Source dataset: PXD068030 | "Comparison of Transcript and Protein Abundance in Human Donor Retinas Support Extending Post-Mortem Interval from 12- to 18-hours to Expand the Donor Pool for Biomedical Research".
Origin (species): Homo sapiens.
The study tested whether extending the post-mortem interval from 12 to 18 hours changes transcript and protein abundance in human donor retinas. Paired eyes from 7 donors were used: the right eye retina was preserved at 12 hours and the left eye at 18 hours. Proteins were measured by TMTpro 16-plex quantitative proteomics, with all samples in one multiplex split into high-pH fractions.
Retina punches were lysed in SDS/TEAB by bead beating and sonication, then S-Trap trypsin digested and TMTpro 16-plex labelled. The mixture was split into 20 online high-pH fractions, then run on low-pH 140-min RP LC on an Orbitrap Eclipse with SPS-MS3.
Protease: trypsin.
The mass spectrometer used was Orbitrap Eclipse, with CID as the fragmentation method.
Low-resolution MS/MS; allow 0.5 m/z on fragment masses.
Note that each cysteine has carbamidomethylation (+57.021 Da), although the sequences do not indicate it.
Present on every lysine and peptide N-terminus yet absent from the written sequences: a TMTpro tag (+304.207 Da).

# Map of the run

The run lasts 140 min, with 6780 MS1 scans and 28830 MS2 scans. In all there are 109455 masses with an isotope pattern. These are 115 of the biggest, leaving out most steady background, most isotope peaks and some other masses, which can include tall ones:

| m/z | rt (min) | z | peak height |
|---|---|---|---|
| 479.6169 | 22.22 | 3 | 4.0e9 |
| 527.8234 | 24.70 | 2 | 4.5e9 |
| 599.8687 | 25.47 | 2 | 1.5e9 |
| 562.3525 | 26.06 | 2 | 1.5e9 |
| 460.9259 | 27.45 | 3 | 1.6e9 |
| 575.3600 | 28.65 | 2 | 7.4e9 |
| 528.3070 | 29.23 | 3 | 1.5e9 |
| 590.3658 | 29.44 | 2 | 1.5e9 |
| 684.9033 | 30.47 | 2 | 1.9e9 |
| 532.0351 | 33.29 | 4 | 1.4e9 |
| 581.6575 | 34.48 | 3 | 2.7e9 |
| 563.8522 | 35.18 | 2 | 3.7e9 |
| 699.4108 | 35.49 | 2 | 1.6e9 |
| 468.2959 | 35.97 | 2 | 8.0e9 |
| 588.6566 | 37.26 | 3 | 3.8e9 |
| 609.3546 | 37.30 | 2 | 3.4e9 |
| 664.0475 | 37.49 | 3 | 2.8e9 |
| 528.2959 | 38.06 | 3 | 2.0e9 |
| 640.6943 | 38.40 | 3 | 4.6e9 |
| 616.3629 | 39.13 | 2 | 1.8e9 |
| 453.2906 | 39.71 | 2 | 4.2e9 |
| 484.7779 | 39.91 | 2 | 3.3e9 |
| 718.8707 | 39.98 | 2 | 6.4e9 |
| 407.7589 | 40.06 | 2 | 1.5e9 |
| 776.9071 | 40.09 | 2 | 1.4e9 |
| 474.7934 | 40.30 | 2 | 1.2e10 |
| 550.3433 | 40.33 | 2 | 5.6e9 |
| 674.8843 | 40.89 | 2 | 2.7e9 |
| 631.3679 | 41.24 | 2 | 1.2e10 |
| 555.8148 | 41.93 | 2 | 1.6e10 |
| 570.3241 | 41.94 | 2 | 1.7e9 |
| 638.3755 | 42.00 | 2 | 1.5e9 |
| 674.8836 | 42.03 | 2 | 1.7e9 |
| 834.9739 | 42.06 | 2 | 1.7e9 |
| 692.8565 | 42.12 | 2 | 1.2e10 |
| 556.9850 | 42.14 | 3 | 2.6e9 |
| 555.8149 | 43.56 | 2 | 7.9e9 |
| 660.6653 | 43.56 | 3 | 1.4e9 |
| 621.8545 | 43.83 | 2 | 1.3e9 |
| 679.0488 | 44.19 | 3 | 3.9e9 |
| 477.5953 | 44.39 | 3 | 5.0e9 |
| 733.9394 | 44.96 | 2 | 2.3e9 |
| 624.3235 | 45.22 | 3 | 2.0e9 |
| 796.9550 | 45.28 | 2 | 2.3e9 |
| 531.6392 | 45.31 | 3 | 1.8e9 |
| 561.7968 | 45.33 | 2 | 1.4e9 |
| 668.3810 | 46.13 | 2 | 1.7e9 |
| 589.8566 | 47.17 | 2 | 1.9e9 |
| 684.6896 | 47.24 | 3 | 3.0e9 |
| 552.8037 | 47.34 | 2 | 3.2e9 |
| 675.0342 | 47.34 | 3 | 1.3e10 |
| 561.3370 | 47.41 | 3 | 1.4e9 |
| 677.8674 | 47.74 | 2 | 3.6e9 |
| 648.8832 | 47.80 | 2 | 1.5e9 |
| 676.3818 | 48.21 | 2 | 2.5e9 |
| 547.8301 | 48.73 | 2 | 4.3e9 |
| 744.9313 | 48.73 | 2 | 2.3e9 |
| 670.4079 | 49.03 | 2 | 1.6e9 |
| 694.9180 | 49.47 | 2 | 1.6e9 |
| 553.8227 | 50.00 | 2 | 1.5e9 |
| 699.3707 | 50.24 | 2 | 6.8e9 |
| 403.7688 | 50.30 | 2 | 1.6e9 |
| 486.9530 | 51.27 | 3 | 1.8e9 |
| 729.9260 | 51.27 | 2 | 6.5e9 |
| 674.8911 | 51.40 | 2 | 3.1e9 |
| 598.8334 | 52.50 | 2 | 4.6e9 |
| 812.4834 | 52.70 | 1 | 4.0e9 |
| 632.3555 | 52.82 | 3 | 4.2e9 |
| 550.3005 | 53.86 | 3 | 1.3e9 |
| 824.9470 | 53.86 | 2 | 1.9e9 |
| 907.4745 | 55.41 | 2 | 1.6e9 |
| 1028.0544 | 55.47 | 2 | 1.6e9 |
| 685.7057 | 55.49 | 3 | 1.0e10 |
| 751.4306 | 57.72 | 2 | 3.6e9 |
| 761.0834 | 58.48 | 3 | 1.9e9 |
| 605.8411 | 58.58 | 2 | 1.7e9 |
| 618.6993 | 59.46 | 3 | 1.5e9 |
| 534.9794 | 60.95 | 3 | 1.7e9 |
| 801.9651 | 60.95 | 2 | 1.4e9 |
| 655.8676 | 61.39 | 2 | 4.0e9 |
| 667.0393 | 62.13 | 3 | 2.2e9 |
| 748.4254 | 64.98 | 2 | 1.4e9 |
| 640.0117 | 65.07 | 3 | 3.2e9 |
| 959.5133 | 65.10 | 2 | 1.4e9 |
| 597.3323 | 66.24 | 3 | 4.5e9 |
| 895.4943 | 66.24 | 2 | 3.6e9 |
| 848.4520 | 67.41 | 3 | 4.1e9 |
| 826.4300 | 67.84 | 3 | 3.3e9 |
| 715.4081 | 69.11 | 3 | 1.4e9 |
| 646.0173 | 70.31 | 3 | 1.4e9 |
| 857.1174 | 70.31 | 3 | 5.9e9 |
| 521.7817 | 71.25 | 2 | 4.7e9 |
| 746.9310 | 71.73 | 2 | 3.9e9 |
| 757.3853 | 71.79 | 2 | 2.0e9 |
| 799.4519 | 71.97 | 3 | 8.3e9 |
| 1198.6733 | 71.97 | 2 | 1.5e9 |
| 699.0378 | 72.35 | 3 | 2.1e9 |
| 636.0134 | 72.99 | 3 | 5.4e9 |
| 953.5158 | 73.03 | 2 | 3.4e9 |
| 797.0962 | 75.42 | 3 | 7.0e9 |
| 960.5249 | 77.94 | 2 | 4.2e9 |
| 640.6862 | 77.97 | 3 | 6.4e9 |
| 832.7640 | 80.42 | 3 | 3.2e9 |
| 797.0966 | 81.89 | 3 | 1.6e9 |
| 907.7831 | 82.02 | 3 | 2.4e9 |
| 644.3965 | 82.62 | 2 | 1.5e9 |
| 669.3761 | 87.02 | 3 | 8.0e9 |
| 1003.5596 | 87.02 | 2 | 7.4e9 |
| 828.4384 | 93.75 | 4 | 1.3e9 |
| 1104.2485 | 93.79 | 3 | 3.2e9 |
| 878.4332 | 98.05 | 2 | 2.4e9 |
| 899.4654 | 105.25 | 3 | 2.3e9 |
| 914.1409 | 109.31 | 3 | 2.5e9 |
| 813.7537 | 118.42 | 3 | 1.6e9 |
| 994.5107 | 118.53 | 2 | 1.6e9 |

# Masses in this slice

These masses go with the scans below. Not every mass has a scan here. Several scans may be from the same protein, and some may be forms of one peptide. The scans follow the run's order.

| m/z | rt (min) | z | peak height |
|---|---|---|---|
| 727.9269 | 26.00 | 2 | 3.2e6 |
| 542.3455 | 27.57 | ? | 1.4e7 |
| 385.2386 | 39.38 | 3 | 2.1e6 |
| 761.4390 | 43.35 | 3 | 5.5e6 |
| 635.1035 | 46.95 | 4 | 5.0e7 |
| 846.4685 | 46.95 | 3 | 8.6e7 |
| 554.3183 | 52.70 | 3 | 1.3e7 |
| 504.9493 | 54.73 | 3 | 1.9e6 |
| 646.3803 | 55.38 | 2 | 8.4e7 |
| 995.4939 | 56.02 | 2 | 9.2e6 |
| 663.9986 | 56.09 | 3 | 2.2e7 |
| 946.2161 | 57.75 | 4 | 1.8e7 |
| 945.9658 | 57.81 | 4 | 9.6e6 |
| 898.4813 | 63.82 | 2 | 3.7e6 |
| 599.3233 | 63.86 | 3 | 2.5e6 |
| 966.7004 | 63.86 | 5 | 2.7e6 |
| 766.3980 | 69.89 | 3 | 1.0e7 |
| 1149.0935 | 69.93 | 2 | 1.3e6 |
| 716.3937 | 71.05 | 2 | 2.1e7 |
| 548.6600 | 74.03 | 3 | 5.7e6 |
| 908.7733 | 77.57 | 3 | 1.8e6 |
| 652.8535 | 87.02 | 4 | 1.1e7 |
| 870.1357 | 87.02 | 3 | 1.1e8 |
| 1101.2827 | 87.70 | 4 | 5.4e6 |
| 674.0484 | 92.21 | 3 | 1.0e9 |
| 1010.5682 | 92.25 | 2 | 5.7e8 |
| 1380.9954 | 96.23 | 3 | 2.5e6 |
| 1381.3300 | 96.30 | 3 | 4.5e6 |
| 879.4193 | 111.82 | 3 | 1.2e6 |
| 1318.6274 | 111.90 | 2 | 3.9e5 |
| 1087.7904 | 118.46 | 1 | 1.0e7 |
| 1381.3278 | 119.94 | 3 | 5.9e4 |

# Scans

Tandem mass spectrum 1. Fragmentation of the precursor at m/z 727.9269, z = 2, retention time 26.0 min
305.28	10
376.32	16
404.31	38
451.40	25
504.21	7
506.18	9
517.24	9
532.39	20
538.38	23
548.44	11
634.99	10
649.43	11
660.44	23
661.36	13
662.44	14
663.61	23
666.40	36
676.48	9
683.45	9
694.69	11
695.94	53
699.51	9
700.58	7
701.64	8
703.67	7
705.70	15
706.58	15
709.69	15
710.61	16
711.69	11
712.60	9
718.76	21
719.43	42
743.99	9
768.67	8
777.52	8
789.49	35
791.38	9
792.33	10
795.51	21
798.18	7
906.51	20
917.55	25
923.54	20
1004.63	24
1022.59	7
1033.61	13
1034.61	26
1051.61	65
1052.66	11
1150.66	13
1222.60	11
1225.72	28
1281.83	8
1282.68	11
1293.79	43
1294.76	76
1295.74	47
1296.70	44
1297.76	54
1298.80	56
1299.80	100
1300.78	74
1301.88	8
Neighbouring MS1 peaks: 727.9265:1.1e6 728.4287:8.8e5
Annotated peaks: 1051.61 y6, 404.31 b1, 666.40 y3, 789.49 b4, 1034.61 y6-NH3, 451.40 y1, 917.55 b5, 1004.63 b6, 660.44 b3, 538.38 y2, 795.51 y4, 923.54 y5, 532.39 b2, 906.51 y5-NH3, 376.32 a1, 1033.61 y6-H2O, 661.36 b3 isotope, 1052.66 y6 isotope, 649.43 y3-NH3, 777.52 y4-H2O
Top hit: VQQEQSK
Confidence: confident

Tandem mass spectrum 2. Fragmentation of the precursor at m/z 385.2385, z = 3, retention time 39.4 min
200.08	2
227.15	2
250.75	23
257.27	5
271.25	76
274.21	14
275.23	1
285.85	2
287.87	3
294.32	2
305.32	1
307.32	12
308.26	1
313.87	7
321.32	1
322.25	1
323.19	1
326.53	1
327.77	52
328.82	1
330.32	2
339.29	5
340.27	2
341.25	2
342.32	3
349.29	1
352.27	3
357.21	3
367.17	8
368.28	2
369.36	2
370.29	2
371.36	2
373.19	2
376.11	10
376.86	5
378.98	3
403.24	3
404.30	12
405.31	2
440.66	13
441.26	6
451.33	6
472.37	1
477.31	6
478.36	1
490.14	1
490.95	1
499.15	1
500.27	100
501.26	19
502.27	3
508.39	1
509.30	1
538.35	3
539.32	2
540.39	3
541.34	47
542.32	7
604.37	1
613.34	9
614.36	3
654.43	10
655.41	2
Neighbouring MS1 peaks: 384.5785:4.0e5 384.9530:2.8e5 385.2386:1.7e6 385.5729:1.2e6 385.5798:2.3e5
Annotated peaks: 500.27 y4, 271.25 b2++, 327.77 b3++, 541.34 b2, 250.75 y4++, 501.26 y4 isotope, 274.21 y2, 440.66 b5++, 307.32 y5++, 404.30 b1, 654.43 b3, 376.11 b4++ or y6++, 613.34 y5, 542.32 b2 isotope, 403.24 y3, 614.36 y5 isotope, 655.41 b3 isotope, 405.31 b1 isotope
Top hit: VHLPEVR
Confidence: confident

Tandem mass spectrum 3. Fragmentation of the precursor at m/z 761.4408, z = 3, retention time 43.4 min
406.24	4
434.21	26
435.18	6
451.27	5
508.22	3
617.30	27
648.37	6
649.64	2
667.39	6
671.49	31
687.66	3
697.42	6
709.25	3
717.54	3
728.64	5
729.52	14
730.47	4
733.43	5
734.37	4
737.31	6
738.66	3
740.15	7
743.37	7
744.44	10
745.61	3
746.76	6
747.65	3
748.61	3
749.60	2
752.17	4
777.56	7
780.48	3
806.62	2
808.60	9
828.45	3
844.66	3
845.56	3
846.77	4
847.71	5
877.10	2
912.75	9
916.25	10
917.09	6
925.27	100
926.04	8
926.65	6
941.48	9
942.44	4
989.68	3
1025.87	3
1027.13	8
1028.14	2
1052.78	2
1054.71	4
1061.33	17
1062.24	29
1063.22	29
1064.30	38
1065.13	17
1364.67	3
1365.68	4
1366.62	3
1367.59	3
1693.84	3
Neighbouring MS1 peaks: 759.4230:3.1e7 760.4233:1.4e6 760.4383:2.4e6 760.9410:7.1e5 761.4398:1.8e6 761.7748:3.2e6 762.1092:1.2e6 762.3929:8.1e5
Annotated peaks: 925.27 y11++, 671.49 y6++, 617.30 y11+++, 434.21 b1, 916.25 y11-H2O++ or b11++, 941.48 b6, 808.60 b9++, 777.56 y8++, 667.39 y3, 435.18 b1 isotope, 451.27 y1, 752.17 b8++, 942.44 b6 isotope, 406.24 a1, 780.48 y4, 687.66 b7++
Top hit: EPPTPDKEISEK
Confidence: confident

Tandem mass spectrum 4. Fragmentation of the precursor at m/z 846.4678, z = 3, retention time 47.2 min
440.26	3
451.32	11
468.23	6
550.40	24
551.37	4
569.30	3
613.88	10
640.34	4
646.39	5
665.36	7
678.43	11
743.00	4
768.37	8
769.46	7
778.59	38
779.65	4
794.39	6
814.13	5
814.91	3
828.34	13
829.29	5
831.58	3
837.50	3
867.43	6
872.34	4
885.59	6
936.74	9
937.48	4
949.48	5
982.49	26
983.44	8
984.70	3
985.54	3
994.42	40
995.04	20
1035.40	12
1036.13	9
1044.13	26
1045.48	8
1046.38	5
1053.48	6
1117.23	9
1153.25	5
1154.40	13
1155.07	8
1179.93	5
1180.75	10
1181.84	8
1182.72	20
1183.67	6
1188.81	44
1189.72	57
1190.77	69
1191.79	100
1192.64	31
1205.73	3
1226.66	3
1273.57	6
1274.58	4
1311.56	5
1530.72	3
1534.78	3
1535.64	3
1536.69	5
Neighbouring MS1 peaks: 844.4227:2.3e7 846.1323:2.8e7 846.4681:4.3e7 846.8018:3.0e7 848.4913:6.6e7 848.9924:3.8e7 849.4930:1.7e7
Annotated peaks: 994.42 b12++, 778.59 y8++, 982.49 b6, 1044.13 b13++, 550.40 y2, 1182.72 b8, 678.43 y6++, 451.32 y1, 613.88 y5++, 936.74 b11++, 768.37 b4, 983.44 b6 isotope, 665.36 y3, 794.39 y4, 468.23 b1, 885.59 y10++, 867.43 b5, 1183.67 b8 isotope, 1053.48 b7, 1311.56 b9, 949.48 y11++, 743.00 y7++, 640.34 b3, 440.26 a1, 1226.66 y5, 569.30 b2
Top hit: YTAQVDAEEKEDVK
Confidence: confident

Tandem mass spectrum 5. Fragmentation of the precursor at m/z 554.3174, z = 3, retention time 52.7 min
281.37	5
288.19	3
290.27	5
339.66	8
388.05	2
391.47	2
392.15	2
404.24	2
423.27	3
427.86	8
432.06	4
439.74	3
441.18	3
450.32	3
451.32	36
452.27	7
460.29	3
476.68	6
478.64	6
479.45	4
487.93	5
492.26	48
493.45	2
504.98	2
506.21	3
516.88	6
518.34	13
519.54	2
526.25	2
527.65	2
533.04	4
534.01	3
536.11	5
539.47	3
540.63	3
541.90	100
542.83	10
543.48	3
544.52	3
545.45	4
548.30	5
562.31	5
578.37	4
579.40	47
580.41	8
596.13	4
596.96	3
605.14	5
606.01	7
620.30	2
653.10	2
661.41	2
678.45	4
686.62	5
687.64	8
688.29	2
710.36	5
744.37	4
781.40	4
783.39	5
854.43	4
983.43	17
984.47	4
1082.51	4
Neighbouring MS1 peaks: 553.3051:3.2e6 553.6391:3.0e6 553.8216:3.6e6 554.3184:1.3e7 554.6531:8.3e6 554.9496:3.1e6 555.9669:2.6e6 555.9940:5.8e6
Annotated peaks: 541.90 b7++, 492.26 b6++, 579.40 y2, 451.32 y1, 983.43 b6, 580.41 y2 isotope, 452.27 y1 isotope, 783.39 b4, 984.47 b6 isotope, 1082.51 b7, 678.45 y3, 854.43 b5, 439.74 y5++, 620.30 b3, 404.24 y4++
Top hit: DSLYAEVQK
Confidence: confident

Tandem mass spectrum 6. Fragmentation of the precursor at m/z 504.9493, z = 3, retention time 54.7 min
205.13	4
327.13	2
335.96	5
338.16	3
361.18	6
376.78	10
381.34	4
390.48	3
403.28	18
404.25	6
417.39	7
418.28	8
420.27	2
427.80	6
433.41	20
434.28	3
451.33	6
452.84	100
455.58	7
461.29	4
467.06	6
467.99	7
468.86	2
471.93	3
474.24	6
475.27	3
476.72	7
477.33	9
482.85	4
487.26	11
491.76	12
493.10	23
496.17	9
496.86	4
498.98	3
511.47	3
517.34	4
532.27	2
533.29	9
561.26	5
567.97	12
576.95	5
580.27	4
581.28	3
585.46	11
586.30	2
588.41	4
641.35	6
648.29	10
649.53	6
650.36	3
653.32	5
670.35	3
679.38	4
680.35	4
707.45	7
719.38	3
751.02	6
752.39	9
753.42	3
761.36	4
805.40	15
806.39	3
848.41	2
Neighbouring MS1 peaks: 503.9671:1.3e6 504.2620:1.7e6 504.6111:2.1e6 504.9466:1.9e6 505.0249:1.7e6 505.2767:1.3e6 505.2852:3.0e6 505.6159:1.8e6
Annotated peaks: 433.41 b5++ or b1, 567.97 b8-H2O++, 648.29 y6, 376.78 b4++, 752.39 b4, 474.24 y4, 361.18 y3, 561.26 y5, 653.32 b3, 761.36 y7, 753.42 b4 isotope
Top hit: QGYVLSSIEGR
Confidence: fairly confident

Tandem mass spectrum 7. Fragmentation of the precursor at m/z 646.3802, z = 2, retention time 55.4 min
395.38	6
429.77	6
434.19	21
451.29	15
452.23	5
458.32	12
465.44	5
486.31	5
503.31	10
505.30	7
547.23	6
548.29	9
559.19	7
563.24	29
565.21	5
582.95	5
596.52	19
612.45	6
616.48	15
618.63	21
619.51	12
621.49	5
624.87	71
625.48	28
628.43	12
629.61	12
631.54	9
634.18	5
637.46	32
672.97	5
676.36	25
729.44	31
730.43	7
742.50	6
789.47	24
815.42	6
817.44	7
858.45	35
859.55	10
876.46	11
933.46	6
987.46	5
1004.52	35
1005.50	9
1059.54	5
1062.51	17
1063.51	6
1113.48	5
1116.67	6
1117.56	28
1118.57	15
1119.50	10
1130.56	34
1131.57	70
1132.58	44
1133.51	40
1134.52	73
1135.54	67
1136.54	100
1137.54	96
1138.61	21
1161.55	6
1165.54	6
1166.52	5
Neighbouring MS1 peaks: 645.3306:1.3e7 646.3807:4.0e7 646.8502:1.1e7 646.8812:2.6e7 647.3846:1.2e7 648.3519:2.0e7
Annotated peaks: 858.45 y8, 1004.52 b7, 637.46 precursor-H2O++, 729.44 y7, 563.24 b2, 1117.56 b8, 676.36 b3, 789.47 b4, 434.19 b1, 616.48 y6, 1118.57 b8 isotope, 876.46 b5, 859.55 y8 isotope, 503.31 y5, 1005.50 b7 isotope, 730.43 y7 isotope, 429.77 y8++, 933.46 b6, 486.31 y5-NH3
Top hit: EEILSGALR
Confidence: fairly confident

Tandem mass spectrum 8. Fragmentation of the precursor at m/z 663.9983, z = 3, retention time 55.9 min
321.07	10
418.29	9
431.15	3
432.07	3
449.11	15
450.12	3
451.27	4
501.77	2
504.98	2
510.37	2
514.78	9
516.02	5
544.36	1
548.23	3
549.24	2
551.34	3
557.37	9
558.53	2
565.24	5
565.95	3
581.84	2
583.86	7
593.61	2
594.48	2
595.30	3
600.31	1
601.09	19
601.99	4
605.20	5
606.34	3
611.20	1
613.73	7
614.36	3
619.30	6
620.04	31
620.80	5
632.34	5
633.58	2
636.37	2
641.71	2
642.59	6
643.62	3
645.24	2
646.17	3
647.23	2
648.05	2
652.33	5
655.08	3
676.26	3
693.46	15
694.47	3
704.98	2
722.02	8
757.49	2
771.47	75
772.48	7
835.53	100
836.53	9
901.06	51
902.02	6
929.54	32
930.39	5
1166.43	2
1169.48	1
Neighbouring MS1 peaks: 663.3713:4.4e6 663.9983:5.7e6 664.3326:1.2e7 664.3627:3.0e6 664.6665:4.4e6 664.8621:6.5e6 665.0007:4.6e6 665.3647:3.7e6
Annotated peaks: 835.53 b13++, 771.47 b12++, 901.06 b14++, 929.54 b15++, 449.11 y4, 693.46 b10++, 321.07 y3, 722.02 b11++, 605.20 y6, 565.24 b7++, 432.07 y4-NH3, 676.26 y7, 450.12 y4 isotope, 548.23 y5, 606.34 y6 isotope
Top hit: ECISVHVGQAGVQMGN
Confidence: confident

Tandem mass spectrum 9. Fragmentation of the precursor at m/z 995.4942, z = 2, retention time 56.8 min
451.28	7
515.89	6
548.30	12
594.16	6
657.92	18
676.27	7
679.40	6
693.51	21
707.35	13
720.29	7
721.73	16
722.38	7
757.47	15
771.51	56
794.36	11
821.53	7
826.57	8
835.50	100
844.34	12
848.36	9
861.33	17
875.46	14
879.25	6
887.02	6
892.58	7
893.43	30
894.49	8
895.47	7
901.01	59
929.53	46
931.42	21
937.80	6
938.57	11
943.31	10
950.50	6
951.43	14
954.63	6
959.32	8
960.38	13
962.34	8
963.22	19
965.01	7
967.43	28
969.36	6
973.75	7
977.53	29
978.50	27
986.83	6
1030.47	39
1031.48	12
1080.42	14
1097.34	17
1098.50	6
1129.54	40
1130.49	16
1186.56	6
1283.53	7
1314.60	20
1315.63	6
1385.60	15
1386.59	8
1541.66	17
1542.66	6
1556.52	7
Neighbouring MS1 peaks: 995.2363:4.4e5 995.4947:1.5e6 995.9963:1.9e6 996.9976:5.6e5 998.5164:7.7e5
Same neutral mass as scan 8, in a different charge state. Recurring here: scan 8's b10++, b12++, b13++, b14++, b15++, y5 and y7.
Annotated peaks: 835.50 b13++, 901.01 b14++, 771.51 b12++, 929.53 b15++, 1129.54 b7, 1030.47 b6, 893.43 b5, 693.51 b10++, 1314.60 b9, 657.92 b9++, 861.33 y9, 1541.66 b12, 1097.34 y11, 1130.49 b7 isotope, 1385.60 b10, 875.46 b5-H2O, 1080.42 y11-NH3, 960.38 y10, 707.35 b3, 1031.48 b6 isotope, 844.34 y9-NH3, 548.30 y5, 794.36 b4, 943.31 y10-NH3, 894.49 b5 isotope, 1386.59 b10 isotope, 676.27 y7, 1283.53 y13, 1556.52 y15, 1542.66 b12 isotope, 1098.50 y11 isotope, 1186.56 b8, 1315.63 b9 isotope, 594.16 b2, 679.40 a3
Top hit: ECISVHVGQAGVQMGN
Confidence: confident

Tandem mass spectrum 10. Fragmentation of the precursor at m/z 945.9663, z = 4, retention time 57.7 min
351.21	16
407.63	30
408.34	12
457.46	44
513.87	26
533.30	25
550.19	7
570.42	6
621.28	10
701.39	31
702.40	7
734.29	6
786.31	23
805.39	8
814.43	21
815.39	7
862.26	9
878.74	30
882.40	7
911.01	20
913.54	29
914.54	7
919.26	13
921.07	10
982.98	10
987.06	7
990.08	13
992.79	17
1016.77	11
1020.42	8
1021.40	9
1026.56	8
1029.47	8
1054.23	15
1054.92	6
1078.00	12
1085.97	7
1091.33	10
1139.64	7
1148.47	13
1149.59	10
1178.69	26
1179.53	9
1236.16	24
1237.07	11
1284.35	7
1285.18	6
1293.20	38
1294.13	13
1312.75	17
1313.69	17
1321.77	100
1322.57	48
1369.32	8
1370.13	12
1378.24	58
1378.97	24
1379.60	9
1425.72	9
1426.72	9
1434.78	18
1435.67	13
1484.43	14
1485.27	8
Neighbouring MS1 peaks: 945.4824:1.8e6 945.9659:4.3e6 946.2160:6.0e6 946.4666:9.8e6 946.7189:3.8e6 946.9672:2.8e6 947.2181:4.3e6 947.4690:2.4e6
Annotated peaks: 1321.77 y24++, 1378.24 y25++, 457.46 b6++, 1293.20 y23++, 701.39 b4, 913.54 b6, 1178.69 y21++ or b9-H2O, 533.30 b2, 1236.16 y22++, 786.31 y21+++, 814.43 b5, 1434.78 y26++, 1312.75 y24-H2O++, 351.21 b4++, 1054.23 b27+++, 1484.43 y27++, 1148.47 y11, 919.26 y25+++, 990.08 y27+++, 1016.77 b26+++, 621.28 y5, 1149.59 y11 isotope, 1425.72 b11 or y26-H2O++, 1026.56 b7, 1029.47 y18++, 805.39 y7, 914.54 b6 isotope, 815.39 b5 isotope, 550.19 y4, 702.40 b4 isotope, 1085.97 y19++, 1139.64 b8, 570.42 b8++, 734.29 y6
Top hit: NNPAIVIIGNN(deam)GQIHYDHQNDGASQALASCQR
Confidence: fairly confident

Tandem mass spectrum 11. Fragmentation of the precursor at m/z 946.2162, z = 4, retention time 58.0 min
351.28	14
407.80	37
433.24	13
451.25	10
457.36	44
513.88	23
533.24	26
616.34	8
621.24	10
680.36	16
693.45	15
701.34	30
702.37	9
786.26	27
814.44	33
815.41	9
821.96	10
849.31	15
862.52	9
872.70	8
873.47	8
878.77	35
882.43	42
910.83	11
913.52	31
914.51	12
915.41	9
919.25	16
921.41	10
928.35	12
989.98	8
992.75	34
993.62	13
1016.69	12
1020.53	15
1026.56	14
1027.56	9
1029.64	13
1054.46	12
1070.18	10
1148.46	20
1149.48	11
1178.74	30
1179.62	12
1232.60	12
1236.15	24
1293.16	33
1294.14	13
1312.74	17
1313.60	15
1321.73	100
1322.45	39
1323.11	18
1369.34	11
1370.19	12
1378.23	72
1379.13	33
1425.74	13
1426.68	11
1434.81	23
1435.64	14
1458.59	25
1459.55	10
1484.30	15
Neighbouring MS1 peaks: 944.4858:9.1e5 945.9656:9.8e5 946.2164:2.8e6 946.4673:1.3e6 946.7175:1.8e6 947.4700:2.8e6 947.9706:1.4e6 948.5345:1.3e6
Annotated peaks: 1321.73 y24++, 1378.23 y25++, 457.36 b6++, 407.80 b5++, 992.75 b25+++, 1293.16 y23++, 814.44 b5, 913.52 b6, 1178.74 y21++ or b9-H2O, 701.34 b4, 786.26 y21+++, 533.24 b2, 1434.81 y26++, 1148.46 y11, 919.25 y25+++, 1020.53 y9, 1484.30 y27++, 1026.56 b7, 1425.74 b11, 1029.64 y18++, 1054.46 b27+++, 914.51 b6 isotope, 1426.68 b11 isotope, 1149.48 y11 isotope, 821.96 y15++, 1070.18 b17++, 921.41 b23+++, 621.24 y5, 862.52 y23+++ or b14++, 1027.56 b7 isotope, 702.37 b4 isotope, 815.41 b5 isotope, 989.98 y27+++
Top hit: NNPAIVIIGN(deam)NGQIHYDHQNDGASQALASCQR isolated at M+1
Confidence: fairly confident

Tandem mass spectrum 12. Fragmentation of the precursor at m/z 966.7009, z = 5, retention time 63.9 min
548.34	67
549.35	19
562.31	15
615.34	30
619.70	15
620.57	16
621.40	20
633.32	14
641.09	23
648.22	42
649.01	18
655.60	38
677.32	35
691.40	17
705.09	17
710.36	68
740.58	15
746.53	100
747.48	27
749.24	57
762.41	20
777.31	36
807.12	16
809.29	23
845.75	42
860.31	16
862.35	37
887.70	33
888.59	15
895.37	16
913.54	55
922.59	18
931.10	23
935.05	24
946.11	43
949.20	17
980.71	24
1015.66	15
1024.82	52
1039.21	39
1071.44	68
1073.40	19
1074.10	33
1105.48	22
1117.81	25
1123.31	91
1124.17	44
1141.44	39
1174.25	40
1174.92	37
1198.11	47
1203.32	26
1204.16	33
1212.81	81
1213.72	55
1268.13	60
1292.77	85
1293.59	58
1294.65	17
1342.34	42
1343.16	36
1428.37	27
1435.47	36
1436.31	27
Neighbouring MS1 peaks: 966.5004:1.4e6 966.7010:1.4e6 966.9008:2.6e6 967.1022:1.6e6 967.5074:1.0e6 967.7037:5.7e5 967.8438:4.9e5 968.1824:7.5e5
Annotated peaks: 746.53 b12++, 1123.31 b20++, 1292.77 y17++ or y6-NH3, 1212.81 y16++, 548.34 y2, 1342.34 y18++, 655.60 y6++, 1435.47 y20++, 677.32 y3, 887.70 b15++, 1203.32 b21++, 980.71 b17++, 641.09 b10++, 931.10 b16++, 549.35 y2 isotope, 1073.40 b19++, 705.09 y7++, 895.37 y18+++, 740.58 y8++
Top hit: GPTPQRPGANPNPGQSVSVVCPMEEEEEAAVAEKEPK isolated at M+1
Confidence: fairly confident

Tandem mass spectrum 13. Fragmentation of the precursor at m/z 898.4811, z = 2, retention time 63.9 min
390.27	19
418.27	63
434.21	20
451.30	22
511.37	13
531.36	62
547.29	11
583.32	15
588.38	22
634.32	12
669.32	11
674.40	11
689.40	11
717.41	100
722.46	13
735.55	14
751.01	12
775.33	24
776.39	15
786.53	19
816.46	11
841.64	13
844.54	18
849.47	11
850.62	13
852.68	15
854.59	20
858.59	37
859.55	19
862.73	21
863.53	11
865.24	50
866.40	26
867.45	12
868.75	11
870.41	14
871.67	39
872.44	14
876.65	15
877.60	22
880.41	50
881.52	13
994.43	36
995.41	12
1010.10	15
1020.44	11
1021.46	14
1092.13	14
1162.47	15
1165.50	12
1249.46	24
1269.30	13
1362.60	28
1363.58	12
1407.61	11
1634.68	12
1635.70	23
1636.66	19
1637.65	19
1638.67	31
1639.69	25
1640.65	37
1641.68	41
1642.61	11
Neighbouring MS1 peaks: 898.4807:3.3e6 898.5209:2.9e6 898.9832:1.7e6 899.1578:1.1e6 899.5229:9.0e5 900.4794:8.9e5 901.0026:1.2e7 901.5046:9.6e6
Annotated peaks: 1362.60 y12, 1249.46 y11, 434.21 b1, 844.54 y7, 1162.47 y10, 1165.50 b8, 634.32 b3, 1363.58 y12 isotope, 1407.61 b10, 547.29 b2
Top hit: ELSSCANVLELTR
Confidence: fairly confident

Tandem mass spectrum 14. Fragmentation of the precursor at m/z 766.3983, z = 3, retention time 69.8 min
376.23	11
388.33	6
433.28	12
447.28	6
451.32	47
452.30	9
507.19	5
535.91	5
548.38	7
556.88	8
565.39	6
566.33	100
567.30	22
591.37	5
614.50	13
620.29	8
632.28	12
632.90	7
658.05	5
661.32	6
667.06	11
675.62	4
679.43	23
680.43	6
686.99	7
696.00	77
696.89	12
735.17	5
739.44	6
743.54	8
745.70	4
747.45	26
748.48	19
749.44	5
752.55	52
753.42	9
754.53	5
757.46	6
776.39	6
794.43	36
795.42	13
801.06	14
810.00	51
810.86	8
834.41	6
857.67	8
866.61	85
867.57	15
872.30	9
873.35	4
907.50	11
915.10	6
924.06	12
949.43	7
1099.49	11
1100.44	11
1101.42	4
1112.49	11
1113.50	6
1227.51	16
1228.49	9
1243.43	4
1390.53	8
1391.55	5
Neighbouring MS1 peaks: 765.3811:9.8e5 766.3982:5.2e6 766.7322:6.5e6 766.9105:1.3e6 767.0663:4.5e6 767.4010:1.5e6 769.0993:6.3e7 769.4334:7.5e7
Annotated peaks: 566.33 y2, 866.61 b14++, 696.00 b11++, 752.55 b12++, 810.00 b13++, 451.32 y1, 794.43 y4, 747.45 b6, 679.43 y3, 567.30 y2 isotope, 1227.51 b10, 801.06 b13-H2O++, 614.50 b10++, 795.42 y4 isotope, 433.28 y1-H2O, 924.06 b15++, 1112.49 b9, 376.23 b1, 907.50 y5, 1228.49 b10 isotope, 452.30 y1 isotope, 1390.53 b11, 556.88 b9++, 743.54 b12-H2O++, 949.43 b8, 686.99 b11-H2O++, 1113.50 b9 isotope, 680.43 y3 isotope, 915.10 b15-H2O++, 447.28 b2, 661.32 y3-H2O, 834.41 b7, 591.37 b4, 535.91 y6++, 1391.55 b11 isotope
Top hit: AAGSGVSDYDYLDLDK
Confidence: confident

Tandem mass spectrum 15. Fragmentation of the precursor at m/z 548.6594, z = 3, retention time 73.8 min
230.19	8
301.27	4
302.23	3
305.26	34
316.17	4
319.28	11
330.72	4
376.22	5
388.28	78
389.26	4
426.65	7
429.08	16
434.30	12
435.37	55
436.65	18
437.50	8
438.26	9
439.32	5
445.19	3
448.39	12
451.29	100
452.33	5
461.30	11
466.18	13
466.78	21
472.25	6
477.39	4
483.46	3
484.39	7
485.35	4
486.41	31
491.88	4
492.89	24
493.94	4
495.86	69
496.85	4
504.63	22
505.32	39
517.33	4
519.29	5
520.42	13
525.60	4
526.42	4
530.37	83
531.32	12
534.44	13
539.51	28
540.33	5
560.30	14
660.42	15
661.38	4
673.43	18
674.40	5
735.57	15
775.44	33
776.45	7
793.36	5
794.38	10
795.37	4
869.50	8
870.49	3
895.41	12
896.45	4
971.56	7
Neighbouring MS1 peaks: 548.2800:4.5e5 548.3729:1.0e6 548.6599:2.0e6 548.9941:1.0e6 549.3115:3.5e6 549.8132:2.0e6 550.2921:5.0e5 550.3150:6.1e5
Annotated peaks: 388.28 b4++, 435.37 y7++, 775.44 b4, 486.41 b6++, 492.89 y8++, 673.43 y5, 436.65 b5++, 735.57 b10++, 660.42 b3, 560.30 y4, 434.30 b1, 869.50 y7, 971.56 b6, 776.45 b4 isotope, 519.29 a2, 674.40 y5 isotope, 661.38 b3 isotope, 445.19 y3, 870.49 y7 isotope
Top hit: EIIDPVLDR(cit)IR
Confidence: fairly confident

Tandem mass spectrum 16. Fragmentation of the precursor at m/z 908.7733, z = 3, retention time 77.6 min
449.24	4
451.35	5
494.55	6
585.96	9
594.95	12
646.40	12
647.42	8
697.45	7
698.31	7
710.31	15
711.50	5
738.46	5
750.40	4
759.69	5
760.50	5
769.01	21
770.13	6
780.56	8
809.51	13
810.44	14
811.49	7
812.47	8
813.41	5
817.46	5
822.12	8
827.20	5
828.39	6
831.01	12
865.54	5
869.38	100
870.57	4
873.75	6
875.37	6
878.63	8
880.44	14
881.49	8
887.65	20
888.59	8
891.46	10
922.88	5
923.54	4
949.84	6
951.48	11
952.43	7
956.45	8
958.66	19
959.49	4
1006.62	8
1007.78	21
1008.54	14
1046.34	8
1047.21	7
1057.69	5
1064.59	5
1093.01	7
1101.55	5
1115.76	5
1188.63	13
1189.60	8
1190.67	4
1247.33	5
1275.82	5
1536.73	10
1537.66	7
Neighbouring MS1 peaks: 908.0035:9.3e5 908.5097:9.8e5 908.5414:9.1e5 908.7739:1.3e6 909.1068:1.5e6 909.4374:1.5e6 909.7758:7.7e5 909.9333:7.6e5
Annotated peaks: 869.38 y16++, 769.01 y14++, 1007.78 b16++, 887.65 b13++, 958.66 b15++, 710.31 y6, 880.44 y8, 810.44 b5-H2O, 809.51 y7, 1188.63 b8, 594.95 b8++, 831.01 b12++, 951.48 y9, 1536.73 y14, 585.96 b8-H2O++, 878.63 b13-H2O++, 812.47 y15++, 881.49 y8 isotope, 822.12 b12-H2O++, 1189.60 b8 isotope, 780.56 b11++, 811.49 b5-H2O isotope, 697.45 b4-H2O, 1537.66 y14 isotope, 952.43 y9 isotope, 828.39 b5, 711.50 y6 isotope, 922.88 b14++, 1064.59 y10, 1247.33 b20++, 1101.55 b7, 1275.82 b21++
Top hit: HGESICLSPCNTLAAVTDDFGR
Confidence: confident

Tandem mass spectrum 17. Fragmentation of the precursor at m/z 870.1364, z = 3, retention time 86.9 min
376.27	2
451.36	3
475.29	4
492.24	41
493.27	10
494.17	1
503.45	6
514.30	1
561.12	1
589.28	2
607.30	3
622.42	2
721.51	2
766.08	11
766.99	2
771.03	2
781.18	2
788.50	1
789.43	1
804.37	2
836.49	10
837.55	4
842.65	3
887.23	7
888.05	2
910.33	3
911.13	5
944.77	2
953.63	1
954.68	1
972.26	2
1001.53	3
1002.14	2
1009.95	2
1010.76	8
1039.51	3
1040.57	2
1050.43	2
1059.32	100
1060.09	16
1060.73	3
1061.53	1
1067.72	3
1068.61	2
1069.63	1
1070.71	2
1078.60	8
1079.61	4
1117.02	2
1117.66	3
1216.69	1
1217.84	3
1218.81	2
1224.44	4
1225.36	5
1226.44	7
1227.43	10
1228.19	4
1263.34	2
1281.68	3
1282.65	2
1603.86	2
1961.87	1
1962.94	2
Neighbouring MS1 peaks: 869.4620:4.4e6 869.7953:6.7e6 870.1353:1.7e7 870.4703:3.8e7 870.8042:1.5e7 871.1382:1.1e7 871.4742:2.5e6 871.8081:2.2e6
Annotated peaks: 1059.32 b16++, 492.24 y4, 766.08 y13++, 836.49 b5, 493.27 y4 isotope, 1078.60 b7, 887.23 y15++, 503.45 y8++, 1079.61 b7 isotope, 837.55 b5 isotope, 1067.72 y18++, 1060.73 b7-H2O, 1217.84 b19++, 607.30 y5, 1001.53 b15++, 1117.02 y19++, 376.27 b1, 589.28 y5-H2O, 721.51 b4, 622.42 b3, 1603.86 b12
Top hit: AVFVDLEPTVIDEIRN(deam)GPYR
Confidence: fairly confident

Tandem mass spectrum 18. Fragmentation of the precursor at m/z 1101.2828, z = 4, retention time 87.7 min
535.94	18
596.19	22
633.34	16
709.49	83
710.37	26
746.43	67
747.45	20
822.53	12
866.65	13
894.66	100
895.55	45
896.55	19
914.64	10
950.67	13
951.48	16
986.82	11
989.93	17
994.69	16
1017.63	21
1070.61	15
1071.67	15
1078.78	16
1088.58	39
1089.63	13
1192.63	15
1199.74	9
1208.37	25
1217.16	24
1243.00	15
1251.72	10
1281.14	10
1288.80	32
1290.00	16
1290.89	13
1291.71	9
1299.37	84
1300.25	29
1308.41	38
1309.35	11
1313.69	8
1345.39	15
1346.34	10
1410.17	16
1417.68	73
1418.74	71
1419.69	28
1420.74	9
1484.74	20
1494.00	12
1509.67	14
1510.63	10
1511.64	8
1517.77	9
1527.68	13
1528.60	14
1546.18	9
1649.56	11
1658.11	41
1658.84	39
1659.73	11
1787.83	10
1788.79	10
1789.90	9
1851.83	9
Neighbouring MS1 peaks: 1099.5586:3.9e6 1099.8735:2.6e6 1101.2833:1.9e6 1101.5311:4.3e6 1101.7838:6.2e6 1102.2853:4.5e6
Annotated peaks: 894.66 y15++, 1299.37 b22-H2O++, 709.49 y11++ or y5, 1417.68 y11, 1418.74 y11 isotope, 746.43 b4, 1658.11 y29++, 1088.58 b8, 1308.41 b22++, 596.19 y4, 1017.63 b7, 747.45 b4 isotope, 633.34 b3, 994.69 y17++, 1070.61 b8-H2O, 1345.39 y23++, 1089.63 b8 isotope, 822.53 y6, 1787.83 y15, 1788.79 y15 isotope, 1251.72 b21++, 1313.69 b10
Top hit: AEQLPSSAPQGSQQEQGEEESLPSSVPELQQLLCCTR
Confidence: fairly confident

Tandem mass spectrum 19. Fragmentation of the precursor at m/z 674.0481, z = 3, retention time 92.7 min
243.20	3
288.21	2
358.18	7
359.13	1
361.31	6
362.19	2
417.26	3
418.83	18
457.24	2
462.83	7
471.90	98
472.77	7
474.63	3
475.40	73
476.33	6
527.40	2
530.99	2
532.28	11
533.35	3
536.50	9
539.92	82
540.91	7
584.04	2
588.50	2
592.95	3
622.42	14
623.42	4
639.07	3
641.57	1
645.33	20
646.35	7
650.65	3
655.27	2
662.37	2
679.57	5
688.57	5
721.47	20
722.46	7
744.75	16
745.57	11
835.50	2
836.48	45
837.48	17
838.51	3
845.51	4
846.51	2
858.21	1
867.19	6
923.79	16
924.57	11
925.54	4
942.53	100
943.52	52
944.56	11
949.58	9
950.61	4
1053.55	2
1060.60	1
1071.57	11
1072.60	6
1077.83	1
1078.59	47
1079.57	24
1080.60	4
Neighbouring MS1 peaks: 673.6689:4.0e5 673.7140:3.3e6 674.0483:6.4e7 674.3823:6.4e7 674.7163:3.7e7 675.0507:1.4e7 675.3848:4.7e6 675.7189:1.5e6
Relative to scan 17, this peptide measures about 588.26 Da lighter. Shared peaks include scan 17's b3, b4, b5 and b7. Moved by the same mass, divided by the ion's charge: scan 17's b19++ to 923.79 (b14++ here), y13++ to 471.90 (y8++ here), y15++ to 592.95 (y10++ here).
Annotated peaks: 942.53 y8, 471.90 y8++, 539.92 b7++, 475.40 b2, 943.52 y8 isotope, 1078.59 b7, 836.48 b5, 1079.57 b7 isotope, 645.33 y5, 721.47 b4, 418.83 b5++, 837.48 b5 isotope, 923.79 b14++, 744.75 b11++, 622.42 b3, 1071.57 y9, 532.28 y4, 536.50 y9++, 949.58 b6, 646.35 y5 isotope, 722.46 b4 isotope, 476.33 b2 isotope, 1072.60 y9 isotope, 867.19 b13++, 688.57 b10++, 623.42 b3 isotope, 950.61 b6 isotope, 845.51 y7, 592.95 y10++, 417.26 y3, 533.35 y4 isotope, 639.07 b9++, 588.50 b8++, 457.24 b2-H2O, 288.21 y2, 846.51 y7 isotope
Top hit: AVFVDLEPTVIDEIR
Confidence: confident

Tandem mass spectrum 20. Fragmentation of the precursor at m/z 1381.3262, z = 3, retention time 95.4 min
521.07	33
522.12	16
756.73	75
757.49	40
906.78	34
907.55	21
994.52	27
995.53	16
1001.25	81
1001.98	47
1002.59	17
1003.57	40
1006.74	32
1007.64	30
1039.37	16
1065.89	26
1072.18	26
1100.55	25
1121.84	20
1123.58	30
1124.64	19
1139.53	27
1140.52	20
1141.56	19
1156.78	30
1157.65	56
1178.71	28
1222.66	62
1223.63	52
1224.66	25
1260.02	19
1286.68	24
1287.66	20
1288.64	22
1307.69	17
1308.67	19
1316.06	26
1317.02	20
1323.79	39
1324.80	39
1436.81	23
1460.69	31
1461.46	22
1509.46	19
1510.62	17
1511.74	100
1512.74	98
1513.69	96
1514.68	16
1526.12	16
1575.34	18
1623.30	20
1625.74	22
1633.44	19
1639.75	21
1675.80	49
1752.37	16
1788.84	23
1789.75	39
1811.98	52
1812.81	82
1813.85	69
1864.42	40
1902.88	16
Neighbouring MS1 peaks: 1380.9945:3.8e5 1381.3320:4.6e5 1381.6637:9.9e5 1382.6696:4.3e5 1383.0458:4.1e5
Annotated peaks: 1511.74 y14, 1512.74 y14 isotope, 756.73 y14++, 1222.66 b8, 1811.98 y17, 1323.79 b9, 906.78 y17++, 1006.74 y19++, 1460.69 y27++, 1123.58 b7, 1139.53 y10, 994.52 b6, 1316.06 b21++, 1100.55 b17-H2O++, 1286.68 y11, 1639.75 y15, 1287.66 y11 isotope, 1140.52 y10 isotope, 1124.64 b7 isotope, 1260.02 y23++, 995.53 b6 isotope, 1902.88 b14
Top hit: IYEGQVEVTGDEYN(deam)VESIDGQPGAFTCYLDAGLAR
Confidence: tentative
Next best: IYEGQ(deam)VEVTGDEYNVESIDGQPGAFTCYLDAGLAR [doubtful]
Localization is not certain.

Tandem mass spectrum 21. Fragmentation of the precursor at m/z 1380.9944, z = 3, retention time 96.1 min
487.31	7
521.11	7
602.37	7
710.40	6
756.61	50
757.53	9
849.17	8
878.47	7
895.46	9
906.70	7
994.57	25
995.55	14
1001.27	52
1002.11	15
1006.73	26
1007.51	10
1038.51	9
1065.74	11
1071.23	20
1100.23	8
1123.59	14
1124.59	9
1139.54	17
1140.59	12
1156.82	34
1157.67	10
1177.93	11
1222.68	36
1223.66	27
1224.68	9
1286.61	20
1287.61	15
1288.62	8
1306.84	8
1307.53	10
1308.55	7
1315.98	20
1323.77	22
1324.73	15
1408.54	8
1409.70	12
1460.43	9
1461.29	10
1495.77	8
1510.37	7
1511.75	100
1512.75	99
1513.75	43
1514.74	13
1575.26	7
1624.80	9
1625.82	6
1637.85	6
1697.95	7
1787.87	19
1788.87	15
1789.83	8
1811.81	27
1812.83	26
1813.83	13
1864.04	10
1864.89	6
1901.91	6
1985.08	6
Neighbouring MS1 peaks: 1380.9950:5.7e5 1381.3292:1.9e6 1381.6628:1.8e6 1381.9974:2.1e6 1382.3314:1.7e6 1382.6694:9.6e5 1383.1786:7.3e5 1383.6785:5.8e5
Annotated peaks: 1511.75 y14, 1512.75 y14 isotope, 1001.27 b15++, 756.61 y14++, 1222.68 b8, 1156.82 b18-H2O++, 1811.81 y17, 1223.66 b8 isotope, 1812.83 y17 isotope, 1006.73 y19++, 994.57 b6, 1323.77 y24++ or b9, 1315.98 b21++, 1286.61 y11, 1071.23 y20++, 1787.87 b13, 1139.54 y10, 1287.61 y11 isotope, 1788.87 b13 isotope, 995.55 b6 isotope, 1123.59 b7, 1409.70 y26++, 1140.59 y10 isotope, 1065.74 b16++, 1177.93 y22++, 1124.59 b7 isotope, 1460.43 y27++, 1624.80 b12, 895.46 b5, 1038.51 y9, 1100.23 b17-H2O++, 1495.77 b11, 849.17 y16++, 906.70 y17++, 487.31 y5, 602.37 y6, 1625.82 b12 isotope, 1901.91 b14, 710.40 b3
Top hit: IYEGQVEVTGDEYNVESIDGQPGAFTCYLDAGLAR
Confidence: confident

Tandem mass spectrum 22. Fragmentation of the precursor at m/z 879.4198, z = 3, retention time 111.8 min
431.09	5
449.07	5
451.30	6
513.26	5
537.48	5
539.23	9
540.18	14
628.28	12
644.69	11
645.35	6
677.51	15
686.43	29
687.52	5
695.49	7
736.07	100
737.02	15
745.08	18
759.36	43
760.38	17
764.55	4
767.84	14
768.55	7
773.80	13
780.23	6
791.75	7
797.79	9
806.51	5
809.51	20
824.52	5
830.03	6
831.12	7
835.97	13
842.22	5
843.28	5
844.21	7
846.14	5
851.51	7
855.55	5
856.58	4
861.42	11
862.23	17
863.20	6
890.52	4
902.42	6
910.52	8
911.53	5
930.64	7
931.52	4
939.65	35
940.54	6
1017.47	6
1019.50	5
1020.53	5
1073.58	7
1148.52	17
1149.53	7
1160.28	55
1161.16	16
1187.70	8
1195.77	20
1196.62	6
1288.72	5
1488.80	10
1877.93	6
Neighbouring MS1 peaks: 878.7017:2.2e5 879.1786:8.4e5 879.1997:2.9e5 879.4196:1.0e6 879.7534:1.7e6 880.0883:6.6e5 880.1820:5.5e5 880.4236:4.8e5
Annotated peaks: 736.07 b10-H2O++, 1160.28 b17++, 759.36 y7, 939.65 b13++, 809.51 b11++, 1195.77 b18++, 745.08 b10++, 760.38 y7 isotope, 1148.52 y10, 1488.80 b10, 1187.70 b7, 910.52 b5, 1073.58 b6, 1149.53 y10 isotope, 930.64 b13-H2O++, 1877.93 b13, 1019.50 y9, 513.26 y5-H2O, 911.53 b5 isotope, 1288.72 b8, 890.52 y8
Top hit: DIETFYNTTVEEMPMNVADL
Confidence: fairly confident

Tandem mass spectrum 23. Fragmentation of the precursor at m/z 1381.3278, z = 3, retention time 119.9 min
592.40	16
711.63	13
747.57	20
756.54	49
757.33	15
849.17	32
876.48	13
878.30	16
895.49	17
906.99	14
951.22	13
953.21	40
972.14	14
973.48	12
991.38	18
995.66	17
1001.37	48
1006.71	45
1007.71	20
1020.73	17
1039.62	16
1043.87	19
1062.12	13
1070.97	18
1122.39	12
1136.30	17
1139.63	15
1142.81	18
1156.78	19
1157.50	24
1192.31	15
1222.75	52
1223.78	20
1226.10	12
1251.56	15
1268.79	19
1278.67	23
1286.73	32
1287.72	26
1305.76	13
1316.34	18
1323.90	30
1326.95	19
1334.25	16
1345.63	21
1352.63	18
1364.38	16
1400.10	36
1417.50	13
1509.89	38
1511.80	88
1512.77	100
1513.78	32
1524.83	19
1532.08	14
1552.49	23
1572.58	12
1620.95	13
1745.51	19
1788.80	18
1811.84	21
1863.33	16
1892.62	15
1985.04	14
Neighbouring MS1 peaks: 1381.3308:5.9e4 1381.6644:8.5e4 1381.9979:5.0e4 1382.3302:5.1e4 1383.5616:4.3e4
Annotated peaks: 1512.77 y14 isotope, 1511.80 y14, 1222.75 b8, 756.54 y14++, 1006.71 y19++, 1509.89 y28++, 1286.73 y11, 849.17 y16++, 1323.90 y24++, 1287.72 y11 isotope, 1552.49 b26++, 1811.84 y17, 1223.78 b8 isotope, 1156.78 b18-H2O++, 1070.97 y20++, 895.49 b5, 1863.33 b31++, 1364.38 b22++, 1139.63 y10, 1251.56 b20++, 1305.76 b9-H2O, 1062.12 y20-H2O++
Top hit: IYEGQVEVTGDEYNVESIDGQPGAFTCYLDAGLAR isolated at M+1
Confidence: fairly confident

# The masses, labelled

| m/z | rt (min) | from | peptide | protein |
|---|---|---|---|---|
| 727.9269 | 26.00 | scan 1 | VQQEQSK | RABEP2 |
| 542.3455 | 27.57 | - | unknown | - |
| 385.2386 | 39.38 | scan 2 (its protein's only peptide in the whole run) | VHLPEVR | RAX2 (rests on one peptide) |
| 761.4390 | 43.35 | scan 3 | EPPTPDKEISEK | LMAN1 |
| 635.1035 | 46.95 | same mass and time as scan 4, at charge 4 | YTAQVDAEEKEDVK | ATP5PD |
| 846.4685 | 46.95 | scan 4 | YTAQVDAEEKEDVK | ATP5PD |
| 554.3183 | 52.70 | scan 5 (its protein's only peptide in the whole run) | DSLYAEVQK | RORA (or a close relative) (rests on one peptide) |
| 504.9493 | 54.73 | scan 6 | QGYVLSSIEGR | BUB3 |
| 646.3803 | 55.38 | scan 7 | EEILSGALR | RAB3GAP2 |
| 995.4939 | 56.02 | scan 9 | ECISVHVGQAGVQMGN | TUBA4A |
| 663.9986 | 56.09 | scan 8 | ECISVHVGQAGVQMGN | TUBA4A |
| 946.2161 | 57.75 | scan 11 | NNPAIVIIGN(deam)NGQIHYDHQNDGASQALASCQR isolated at M+1 | LMAN1 |
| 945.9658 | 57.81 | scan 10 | NNPAIVIIGNN(deam)GQIHYDHQNDGASQALASCQR | LMAN1 |
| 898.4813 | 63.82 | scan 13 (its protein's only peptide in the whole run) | ELSSCANVLELTR | TRUB1 (rests on one peptide) |
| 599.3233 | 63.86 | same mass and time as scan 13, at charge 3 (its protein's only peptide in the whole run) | ELSSCANVLELTR | TRUB1 (rests on one peptide) |
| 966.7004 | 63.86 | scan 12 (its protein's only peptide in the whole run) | GPTPQRPGANPNPGQSVSVVCPMEEEEEAAVAEKEPK isolated at M+1 | SNPH (rests on one peptide) |
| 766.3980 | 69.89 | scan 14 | AAGSGVSDYDYLDLDK | TRIM9 |
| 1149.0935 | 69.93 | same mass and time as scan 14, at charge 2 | AAGSGVSDYDYLDLDK | TRIM9 |
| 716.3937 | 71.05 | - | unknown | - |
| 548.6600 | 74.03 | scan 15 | EIIDPVLDR(cit)IR | TUBA4A |
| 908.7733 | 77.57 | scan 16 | HGESICLSPCNTLAAVTDDFGR | RAB3GAP2 |
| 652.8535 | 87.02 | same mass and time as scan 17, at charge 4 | AVFVDLEPTVIDEIRN(deam)GPYR | TUBA4A |
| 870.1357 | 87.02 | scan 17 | AVFVDLEPTVIDEIRN(deam)GPYR | TUBA4A |
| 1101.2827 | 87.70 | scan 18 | AEQLPSSAPQGSQQEQGEEESLPSSVPELQQLLCCTR | RABEP2 |
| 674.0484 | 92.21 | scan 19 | AVFVDLEPTVIDEIR | TUBA4A |
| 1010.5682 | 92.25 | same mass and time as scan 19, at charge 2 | AVFVDLEPTVIDEIR | TUBA4A |
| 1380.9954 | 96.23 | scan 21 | IYEGQVEVTGDEYNVESIDGQPGAFTCYLDAGLAR | RPL5 |
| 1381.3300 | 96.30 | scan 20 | IYEGQVEVTGDEYN(deam)VESIDGQPGAFTCYLDAGLAR (uncertain) | RPL5, if the peptide is right |
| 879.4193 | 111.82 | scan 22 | DIETFYNTTVEEMPMNVADL | EIF4A2 |
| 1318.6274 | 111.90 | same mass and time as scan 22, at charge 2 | DIETFYNTTVEEMPMNVADL | EIF4A2 |
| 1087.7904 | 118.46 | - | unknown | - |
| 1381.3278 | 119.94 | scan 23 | IYEGQVEVTGDEYNVESIDGQPGAFTCYLDAGLAR isolated at M+1 | RPL5 |

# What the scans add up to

- Scans 1 and 18: 2 peptides of Rab GTPase-binding effector protein 2 (RABEP2, Q9H5N1). These scans cover residues 389-425 and 491-497 of its 569 residues.
- Scans 3, 10 and 11: 2 peptides of Protein ERGIC-53 (LMAN1, P49257). These scans cover residues 161-192 and 273-284 of its 510 residues.
- Scans 7 and 16: 2 peptides of Rab3 GTPase-activating protein non-catalytic subunit (RAB3GAP2, Q9H2M9). These scans cover residues 27-35 and 386-407 of its 1393 residues.
- Scans 8, 9, 15, 17 and 19: 4 peptides of Tubulin alpha-4A chain (TUBA4A, P68366). These scans cover residues 3-18, 65-84 and 113-123 of its 448 residues.